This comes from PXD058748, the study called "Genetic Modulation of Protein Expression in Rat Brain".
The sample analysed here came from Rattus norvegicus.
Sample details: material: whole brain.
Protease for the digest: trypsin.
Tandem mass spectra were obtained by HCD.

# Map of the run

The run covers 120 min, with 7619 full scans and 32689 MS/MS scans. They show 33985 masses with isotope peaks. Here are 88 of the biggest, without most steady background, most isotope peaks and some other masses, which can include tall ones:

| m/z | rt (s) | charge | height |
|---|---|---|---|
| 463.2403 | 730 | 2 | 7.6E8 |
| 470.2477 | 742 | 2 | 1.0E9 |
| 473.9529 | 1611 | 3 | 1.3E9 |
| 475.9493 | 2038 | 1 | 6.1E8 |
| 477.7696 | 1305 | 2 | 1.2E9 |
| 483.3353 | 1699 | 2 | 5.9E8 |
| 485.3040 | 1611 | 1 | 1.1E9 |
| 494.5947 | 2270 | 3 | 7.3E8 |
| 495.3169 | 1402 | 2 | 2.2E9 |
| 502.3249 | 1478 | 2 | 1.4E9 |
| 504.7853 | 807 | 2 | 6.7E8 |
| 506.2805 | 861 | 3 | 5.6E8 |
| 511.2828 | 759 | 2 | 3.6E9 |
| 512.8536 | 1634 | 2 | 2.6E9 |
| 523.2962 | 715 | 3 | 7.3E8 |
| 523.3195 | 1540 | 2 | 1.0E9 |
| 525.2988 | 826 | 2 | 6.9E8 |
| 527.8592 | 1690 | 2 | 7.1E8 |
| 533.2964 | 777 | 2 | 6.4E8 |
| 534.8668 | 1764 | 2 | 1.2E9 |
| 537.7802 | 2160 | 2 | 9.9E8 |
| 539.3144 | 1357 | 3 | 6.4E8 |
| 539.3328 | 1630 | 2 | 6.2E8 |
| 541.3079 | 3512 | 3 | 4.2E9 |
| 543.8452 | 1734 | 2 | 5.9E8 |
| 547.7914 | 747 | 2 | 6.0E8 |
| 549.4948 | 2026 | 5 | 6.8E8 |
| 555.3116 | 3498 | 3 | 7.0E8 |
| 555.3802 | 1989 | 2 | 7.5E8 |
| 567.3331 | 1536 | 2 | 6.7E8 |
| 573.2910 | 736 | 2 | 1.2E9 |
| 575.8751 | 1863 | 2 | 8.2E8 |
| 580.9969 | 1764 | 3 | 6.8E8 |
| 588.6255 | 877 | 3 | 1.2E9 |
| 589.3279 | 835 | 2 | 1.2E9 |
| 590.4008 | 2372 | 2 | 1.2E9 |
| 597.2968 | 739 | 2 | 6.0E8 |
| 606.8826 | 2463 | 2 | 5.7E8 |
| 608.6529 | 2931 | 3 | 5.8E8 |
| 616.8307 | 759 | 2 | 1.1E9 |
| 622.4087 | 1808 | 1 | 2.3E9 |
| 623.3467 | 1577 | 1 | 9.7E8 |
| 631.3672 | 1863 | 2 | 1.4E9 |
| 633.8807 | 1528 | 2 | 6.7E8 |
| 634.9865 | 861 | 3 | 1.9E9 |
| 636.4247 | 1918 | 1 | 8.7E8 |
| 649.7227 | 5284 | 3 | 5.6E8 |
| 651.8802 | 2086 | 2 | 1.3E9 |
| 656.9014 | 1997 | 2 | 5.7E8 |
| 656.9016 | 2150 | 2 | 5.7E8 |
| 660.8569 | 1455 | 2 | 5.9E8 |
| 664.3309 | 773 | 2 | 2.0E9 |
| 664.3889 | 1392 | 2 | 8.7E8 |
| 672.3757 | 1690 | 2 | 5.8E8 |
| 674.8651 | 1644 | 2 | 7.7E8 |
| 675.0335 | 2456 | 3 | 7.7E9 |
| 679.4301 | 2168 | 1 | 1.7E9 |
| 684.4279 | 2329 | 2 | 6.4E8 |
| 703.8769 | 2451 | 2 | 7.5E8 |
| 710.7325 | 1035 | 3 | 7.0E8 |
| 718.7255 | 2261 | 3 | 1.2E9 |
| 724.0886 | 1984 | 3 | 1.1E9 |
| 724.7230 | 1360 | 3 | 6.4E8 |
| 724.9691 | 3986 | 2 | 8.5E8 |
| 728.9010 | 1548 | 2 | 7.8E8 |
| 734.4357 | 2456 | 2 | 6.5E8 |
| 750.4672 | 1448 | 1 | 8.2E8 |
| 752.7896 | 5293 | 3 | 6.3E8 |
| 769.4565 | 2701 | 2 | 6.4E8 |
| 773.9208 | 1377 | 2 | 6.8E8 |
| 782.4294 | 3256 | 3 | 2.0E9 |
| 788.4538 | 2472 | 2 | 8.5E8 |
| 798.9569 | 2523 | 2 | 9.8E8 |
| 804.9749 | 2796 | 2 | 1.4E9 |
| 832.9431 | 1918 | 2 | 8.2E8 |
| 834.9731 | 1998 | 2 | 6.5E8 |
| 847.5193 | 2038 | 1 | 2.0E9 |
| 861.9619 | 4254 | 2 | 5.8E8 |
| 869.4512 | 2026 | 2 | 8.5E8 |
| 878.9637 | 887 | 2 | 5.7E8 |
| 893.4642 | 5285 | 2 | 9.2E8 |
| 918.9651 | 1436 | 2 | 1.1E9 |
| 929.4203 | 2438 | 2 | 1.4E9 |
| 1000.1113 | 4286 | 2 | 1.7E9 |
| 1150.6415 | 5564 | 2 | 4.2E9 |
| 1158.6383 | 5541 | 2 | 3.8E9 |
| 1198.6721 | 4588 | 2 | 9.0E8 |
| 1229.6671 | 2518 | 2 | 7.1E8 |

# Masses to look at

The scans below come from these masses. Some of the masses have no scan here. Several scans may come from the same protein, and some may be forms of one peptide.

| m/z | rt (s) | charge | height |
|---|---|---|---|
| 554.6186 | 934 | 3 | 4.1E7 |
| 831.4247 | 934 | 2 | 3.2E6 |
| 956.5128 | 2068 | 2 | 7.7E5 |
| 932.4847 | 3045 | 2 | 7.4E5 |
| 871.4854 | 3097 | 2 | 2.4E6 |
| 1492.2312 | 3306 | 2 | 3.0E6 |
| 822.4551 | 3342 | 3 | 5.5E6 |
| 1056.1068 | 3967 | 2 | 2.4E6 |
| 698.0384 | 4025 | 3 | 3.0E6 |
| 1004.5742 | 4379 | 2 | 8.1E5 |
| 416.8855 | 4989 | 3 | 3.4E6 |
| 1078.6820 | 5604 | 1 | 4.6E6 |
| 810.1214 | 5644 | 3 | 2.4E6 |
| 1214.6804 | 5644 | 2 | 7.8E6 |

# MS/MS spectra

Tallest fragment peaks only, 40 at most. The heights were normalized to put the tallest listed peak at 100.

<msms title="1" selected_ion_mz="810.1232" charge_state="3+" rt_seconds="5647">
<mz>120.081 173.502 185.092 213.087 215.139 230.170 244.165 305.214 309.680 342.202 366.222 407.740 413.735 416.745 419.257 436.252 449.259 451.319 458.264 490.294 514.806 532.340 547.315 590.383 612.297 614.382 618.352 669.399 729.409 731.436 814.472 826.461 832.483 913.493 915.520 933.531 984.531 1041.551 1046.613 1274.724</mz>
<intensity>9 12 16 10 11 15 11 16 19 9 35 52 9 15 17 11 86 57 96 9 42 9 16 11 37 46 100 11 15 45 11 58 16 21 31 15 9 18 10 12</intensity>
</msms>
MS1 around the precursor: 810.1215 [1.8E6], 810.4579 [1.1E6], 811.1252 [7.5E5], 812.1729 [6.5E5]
Match: [TMTpro]-NAGALTTLLDLGASPDYK[TMTpro], 99%
Protein: SH3 and multiple ankyrin repeat domains protein 3 (Shank3, Q9JLU4)
What each peak is:
int(SP) 185.092
int(PD) 213.087
int(LT) 215.139
cleaved tag 305.214
int(LLD) 342.202
y4 2+ 413.735
b1 419.257
y1 451.319
b2 490.294
b3 547.315
y2 614.382
b4 618.352
y3 729.409
b5 731.436
b6-H2O 814.472
y4 826.461
b6 832.483
y5 913.493
b7-H2O 915.520
b7 933.531
y6 984.531
y7 1041.551
b8 1046.613
b10 1274.724

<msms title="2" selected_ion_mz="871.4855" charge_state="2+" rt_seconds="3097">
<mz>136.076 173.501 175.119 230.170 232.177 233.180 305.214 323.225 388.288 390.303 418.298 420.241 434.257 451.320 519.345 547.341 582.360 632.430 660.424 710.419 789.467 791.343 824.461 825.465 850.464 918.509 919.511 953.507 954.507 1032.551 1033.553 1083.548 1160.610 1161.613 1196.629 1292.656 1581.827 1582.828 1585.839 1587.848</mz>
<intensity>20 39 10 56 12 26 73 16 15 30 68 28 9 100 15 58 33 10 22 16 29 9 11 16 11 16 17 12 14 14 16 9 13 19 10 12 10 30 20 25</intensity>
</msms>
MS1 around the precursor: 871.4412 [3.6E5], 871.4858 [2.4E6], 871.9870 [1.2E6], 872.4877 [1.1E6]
Match: [TMTpro]-LELEENQMK[TMTpro], 99%
Protein: ATP binding cassette subfamily F member 2 (Abcf2, A0A096MIV5)
What each peak is:
cleaved tag 305.214
a1 390.303
b1 418.298
y1 451.320
a2 519.345
b2 547.341
y2 582.360
a3 632.430
b3 660.424
y3 710.419
b4 789.467
y4 824.461
b5 918.509
b5 isotope 919.511
y5 953.507
y5 isotope 954.507
b6 1032.551
b6 isotope 1033.553
b7 1160.610

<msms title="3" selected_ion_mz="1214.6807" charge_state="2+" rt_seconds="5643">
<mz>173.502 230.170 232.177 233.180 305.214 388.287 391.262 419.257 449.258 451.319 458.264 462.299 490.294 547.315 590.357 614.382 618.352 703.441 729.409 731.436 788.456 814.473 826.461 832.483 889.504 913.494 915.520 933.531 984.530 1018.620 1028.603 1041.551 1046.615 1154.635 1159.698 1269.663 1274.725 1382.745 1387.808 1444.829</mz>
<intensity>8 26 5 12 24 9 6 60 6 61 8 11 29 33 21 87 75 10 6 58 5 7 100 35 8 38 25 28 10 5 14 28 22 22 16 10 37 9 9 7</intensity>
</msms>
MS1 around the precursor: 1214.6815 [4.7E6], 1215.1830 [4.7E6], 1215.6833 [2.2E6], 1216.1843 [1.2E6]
Same neutral mass as scan 1, at another charge and at about the same time. The peaks in common include scan 1's b10, y1, y2, y3, y4, y5, y6 and y7.
Match: [TMTpro]-NAGALTTLLDLGASPDYK[TMTpro], 99%
Protein: SH3 and multiple ankyrin repeat domains protein 3 (Shank3, Q9JLU4)
What each peak is:
cleaved tag 305.214
a1 391.262
b1 419.257
y1 451.319
a2 462.299
b2 490.294
b3 547.315
a4 590.357
y2 614.382
b4 618.352
a5 703.441
y3 729.409
b5 731.436
b6-H2O 814.473
y4 826.461
b6 832.483
y5 913.494
b7-H2O 915.520
b7 933.531
y6 984.530
a8 1018.620
b8-H2O 1028.603
y7 1041.551
b8 1046.615
y8 1154.635
b9 1159.698
y9 1269.663
b10 1274.725
y10 1382.745
b11 1387.808
b12 1444.829

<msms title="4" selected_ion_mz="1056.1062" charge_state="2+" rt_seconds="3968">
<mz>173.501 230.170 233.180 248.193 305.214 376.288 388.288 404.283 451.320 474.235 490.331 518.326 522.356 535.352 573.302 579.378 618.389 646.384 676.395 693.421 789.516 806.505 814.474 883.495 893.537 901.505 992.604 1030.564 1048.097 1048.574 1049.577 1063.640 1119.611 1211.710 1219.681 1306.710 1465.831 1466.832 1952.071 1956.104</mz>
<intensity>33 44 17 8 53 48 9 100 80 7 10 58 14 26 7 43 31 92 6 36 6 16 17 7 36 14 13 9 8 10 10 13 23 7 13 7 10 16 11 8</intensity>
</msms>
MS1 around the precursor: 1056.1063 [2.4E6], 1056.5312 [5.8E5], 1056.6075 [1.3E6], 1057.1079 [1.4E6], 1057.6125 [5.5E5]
Match: [TMTpro]-VNQPASFAVSLNGAK[TMTpro], 99%
Protein: Filamin A (Flna, A0A8I5ZV49)
What each peak is:
cleaved tag 305.214
a1 376.288
b1 404.283
y1 451.320
int(PASFA) 474.235
a2 490.331
b2 518.326
y2 522.356
int(PASFAV) 573.302
y3 579.378
a3 618.389
b3 646.384
y4-NH3 676.395
y4 693.421
y5 806.505
b5 814.474
b6-H2O 883.495
y6 893.537
b6 901.505
y7 992.604
b7-H2O 1030.564
b7 1048.574
b7 isotope 1049.577
y8 1063.640
b8 1119.611
y12 1465.831
y12 isotope 1466.832

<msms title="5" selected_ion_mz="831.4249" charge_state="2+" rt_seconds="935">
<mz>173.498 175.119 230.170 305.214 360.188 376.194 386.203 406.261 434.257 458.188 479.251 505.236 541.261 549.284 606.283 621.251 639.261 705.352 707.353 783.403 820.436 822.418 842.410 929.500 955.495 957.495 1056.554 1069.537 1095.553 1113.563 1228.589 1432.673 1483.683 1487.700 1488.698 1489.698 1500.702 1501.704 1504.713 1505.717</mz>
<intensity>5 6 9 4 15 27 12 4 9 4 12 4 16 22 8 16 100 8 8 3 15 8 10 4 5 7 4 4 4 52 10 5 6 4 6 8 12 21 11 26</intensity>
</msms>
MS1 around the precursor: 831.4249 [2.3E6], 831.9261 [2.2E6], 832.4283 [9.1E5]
Match: [TMTpro]-EDGGLDGAGTPRGR, 90%
Protein: USH1 protein network component sans (Ush1g, D3ZTY5)
What each peak is:
y1 175.119
cleaved tag 305.214
a1 406.261
b1 434.257
b2 549.284
b12-NH3 2+ 707.353
prec-H2O 2+ 822.418
y11 1056.554

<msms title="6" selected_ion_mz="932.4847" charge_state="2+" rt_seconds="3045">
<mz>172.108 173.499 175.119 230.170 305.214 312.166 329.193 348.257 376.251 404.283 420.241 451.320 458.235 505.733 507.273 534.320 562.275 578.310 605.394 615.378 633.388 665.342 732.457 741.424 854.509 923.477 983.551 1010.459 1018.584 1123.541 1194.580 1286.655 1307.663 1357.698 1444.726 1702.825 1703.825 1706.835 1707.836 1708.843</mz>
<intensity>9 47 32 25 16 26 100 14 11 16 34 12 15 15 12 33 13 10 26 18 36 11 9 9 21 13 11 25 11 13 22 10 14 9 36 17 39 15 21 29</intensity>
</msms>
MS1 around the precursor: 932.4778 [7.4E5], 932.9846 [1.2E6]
Match: [TMTpro]-DSASSEELALVEPGR, 99%
Protein: Zinc finger FYVE domain-containing protein 26 (Zfyve26, D4A8G9)
What each peak is:
y1 175.119
cleaved tag 305.214
y3-NH3 312.166
y3 329.193
b1 420.241
y4 458.235
b2 507.273
b3 578.310
b4 665.342
y7 741.424
y8 854.509
prec-H2O 2+ 923.477
y9 983.551
b7 1010.459
b8 1123.541
b9 1194.580
y12 1286.655
b10 1307.663
y13 1357.698
y14 1444.726

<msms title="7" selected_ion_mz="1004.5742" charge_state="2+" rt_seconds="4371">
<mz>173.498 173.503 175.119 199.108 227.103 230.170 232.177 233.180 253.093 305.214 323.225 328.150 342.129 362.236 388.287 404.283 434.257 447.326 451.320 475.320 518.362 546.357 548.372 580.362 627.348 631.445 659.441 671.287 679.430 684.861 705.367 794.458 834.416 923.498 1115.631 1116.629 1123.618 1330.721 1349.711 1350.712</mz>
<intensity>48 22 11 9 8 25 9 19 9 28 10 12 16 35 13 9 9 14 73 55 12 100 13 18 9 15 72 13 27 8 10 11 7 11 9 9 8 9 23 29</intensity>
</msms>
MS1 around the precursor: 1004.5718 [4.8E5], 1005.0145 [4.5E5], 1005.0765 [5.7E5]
Match: [TMTpro]-GIALPETVEDVEK[TMTpro], 99%
Protein: Solute carrier family 22 member 3 (Slc22a3, O88446)
What each peak is:
int(PE-CO) 199.108
int(PE) 227.103
cleaved tag 305.214
int(PET) 328.150
b1 362.236
a2 447.326
y1 451.320
b2 475.320
a3 518.362
b3 546.357
y2 580.362
a4 631.445
b4 659.441
int(PETVED) 671.287
y3 679.430
y4 794.458
y5 923.498
y7 1123.618
y9 1349.711
y9 isotope 1350.712

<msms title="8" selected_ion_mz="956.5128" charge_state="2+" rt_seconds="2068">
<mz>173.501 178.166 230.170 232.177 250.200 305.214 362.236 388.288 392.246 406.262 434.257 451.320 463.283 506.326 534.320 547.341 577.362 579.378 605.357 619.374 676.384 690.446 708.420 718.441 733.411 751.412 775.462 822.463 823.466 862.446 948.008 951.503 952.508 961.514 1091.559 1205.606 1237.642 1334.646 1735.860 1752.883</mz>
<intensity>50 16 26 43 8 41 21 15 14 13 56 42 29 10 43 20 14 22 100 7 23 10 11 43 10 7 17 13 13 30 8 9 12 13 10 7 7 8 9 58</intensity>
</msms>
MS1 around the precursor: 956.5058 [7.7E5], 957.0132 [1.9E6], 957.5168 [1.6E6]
Match: [TMTpro]-ELEGEVENEQK[TMTpro], 99%
Protein: a variant or close relative of Myosin-4 (Myh4, Q29RW1)
What each peak is:
cleaved tag 305.214
a1 406.262
b1 434.257
y1 451.320
b2 547.341
y2 579.378
b3 676.384
y3 708.420
b4 733.411
y4 822.463
y4 isotope 823.466
b5 862.446
y5 951.503
b6 961.514

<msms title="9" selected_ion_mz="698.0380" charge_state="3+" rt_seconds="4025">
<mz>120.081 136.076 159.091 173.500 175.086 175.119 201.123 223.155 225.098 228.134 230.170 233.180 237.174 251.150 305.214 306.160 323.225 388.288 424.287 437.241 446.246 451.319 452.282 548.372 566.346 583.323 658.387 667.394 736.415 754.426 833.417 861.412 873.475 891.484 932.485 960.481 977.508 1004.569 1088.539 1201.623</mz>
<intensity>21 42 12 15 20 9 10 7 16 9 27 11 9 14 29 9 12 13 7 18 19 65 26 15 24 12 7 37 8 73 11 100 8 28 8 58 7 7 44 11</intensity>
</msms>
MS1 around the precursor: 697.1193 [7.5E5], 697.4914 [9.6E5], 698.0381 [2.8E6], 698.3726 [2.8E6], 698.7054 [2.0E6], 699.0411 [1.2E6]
Match: [TMTpro]-FMDYVQLHSTDK[TMTpro], 99%
Protein: SH3 and multiple ankyrin repeat domains protein 3 (Shank3, Q9JLU4)
What each peak is:
immonium F 120.081
immonium Y 136.076
int(LH-CO) 223.155
int(HS) 225.098
int(VQ) 228.134
int(LH) 251.150
cleaved tag 305.214
a1 424.287
y5-H2O 2+ 437.241
y5 2+ 446.246
y1 451.319
b1 452.282
y2 566.346
b2 583.323
y3 667.394
y4-H2O 736.415
y4 754.426
a4 833.417
b4 861.412
y5-H2O 873.475
y5 891.484
a5 932.485
b5 960.481
y6 1004.569
b6 1088.539
b7 1201.623

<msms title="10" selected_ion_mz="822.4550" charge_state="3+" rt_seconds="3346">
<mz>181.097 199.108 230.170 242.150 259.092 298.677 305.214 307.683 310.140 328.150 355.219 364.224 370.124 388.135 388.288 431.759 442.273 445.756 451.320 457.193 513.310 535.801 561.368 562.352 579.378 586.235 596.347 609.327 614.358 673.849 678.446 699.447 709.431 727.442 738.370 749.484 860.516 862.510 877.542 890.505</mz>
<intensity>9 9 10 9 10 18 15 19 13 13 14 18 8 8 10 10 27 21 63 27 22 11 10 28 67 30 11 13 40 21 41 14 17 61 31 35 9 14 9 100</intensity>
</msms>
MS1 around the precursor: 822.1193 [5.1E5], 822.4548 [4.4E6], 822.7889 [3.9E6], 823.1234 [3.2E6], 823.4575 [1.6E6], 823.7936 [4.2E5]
Match: [TMTpro]-HATIYPTEEELQAVQK[TMTpro], 99%
Protein: Zinc finger RNA-binding protein (Zfr, Q562A2)
What each peak is:
int(PT-H2O) 181.097
int(PT) 199.108
int(LQ) 242.150
int(EE) 259.092
b3-H2O 2+ 298.677
cleaved tag 305.214
b3 2+ 307.683
int(PTE-H2O) 310.140
int(PTE) 328.150
b4-H2O 2+ 355.219
b4 2+ 364.224
int(EEE-H2O) 370.124
int(EEE) 388.135
b1 442.273
b5 2+ 445.756
y1 451.320
int(PTEE) 457.193
b2 513.310
b7-H2O 2+ 535.801
y2-H2O 561.368
y2-NH3 562.352
y2 579.378
int(PTEEE) 586.235
b3-H2O 596.347
b8 2+ 609.327
b3 614.358
b9 2+ 673.849
y3 678.446
a4 699.447
b4-H2O 709.431
b4 727.442
b10 2+ 738.370
y4 749.484
y5-NH3 860.516
a5 862.510
y5 877.542
b5 890.505

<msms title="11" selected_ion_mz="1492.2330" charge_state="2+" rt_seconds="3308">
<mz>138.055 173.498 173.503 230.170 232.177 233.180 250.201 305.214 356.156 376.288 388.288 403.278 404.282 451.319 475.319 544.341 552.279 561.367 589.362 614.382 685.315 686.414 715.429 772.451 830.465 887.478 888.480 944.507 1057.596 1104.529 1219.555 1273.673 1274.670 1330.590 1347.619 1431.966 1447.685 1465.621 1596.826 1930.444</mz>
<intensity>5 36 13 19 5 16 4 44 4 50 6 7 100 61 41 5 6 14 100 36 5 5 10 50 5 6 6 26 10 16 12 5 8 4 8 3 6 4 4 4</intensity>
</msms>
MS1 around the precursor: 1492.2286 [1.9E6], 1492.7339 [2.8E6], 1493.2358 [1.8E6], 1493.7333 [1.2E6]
Match: [TMTpro]-VANPSGNLTDTYVQDC[Carbamidomethyl]GDGTYK[TMTpro], 99%
Protein: Filamin A (Flna, A0A8I5ZV49)
What each peak is:
cleaved tag 305.214
int(NPSG) 356.156
a1 376.288
b1 404.282
y1 451.319
b2 475.319
a3 561.367
b3 589.362
y2 614.382
b4 686.414
y3 715.429
y4 772.451
b6 830.465
y5 887.478
y5 isotope 888.480
b7 944.507
b8 1057.596
y7 1104.529
y8 1219.555
b10 1273.673
b10 isotope 1274.670
y9-NH3 1330.590
y9 1347.619

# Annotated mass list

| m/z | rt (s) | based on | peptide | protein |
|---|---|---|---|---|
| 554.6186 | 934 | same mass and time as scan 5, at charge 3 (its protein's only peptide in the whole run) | [TMTpro]-EDGGLDGAGTPRGR | Ush1g (rests on one peptide) |
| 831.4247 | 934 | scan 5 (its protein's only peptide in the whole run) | [TMTpro]-EDGGLDGAGTPRGR | Ush1g (rests on one peptide) |
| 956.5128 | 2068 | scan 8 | [TMTpro]-ELEGEVENEQK[TMTpro] | a variant or close relative of Myh4 |
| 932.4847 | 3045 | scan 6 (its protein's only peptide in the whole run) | [TMTpro]-DSASSEELALVEPGR | Zfyve26 (rests on one peptide) |
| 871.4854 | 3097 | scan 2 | [TMTpro]-LELEENQMK[TMTpro] | Abcf2 |
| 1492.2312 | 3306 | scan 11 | [TMTpro]-VANPSGNLTDTYVQDC[Carbamidomethyl]GDGTYK[TMTpro] | Flna |
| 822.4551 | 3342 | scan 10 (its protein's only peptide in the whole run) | [TMTpro]-HATIYPTEEELQAVQK[TMTpro] | Zfr (rests on one peptide) |
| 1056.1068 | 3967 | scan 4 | [TMTpro]-VNQPASFAVSLNGAK[TMTpro] | Flna |
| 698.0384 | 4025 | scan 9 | [TMTpro]-FMDYVQLHSTDK[TMTpro] | Shank3 |
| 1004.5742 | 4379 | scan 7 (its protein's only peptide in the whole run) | [TMTpro]-GIALPETVEDVEK[TMTpro] | Slc22a3 (rests on one peptide) |
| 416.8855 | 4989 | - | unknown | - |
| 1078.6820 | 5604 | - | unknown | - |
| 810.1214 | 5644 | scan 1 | [TMTpro]-NAGALTTLLDLGASPDYK[TMTpro] | Shank3 |
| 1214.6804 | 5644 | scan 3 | [TMTpro]-NAGALTTLLDLGASPDYK[TMTpro] | Shank3 |

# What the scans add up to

- Scans 1, 3 and 9: 2 peptides of SH3 and multiple ankyrin repeat domains protein 3 (Shank3, Q9JLU4). These scans cover residues 119-130 and 195-212 of its 1740 residues.
- Scans 4 and 11: 2 peptides of Filamin A (Flna, A0A8I5ZV49). These scans cover residues 1297-1318 and 2347-2361 of its 2647 residues.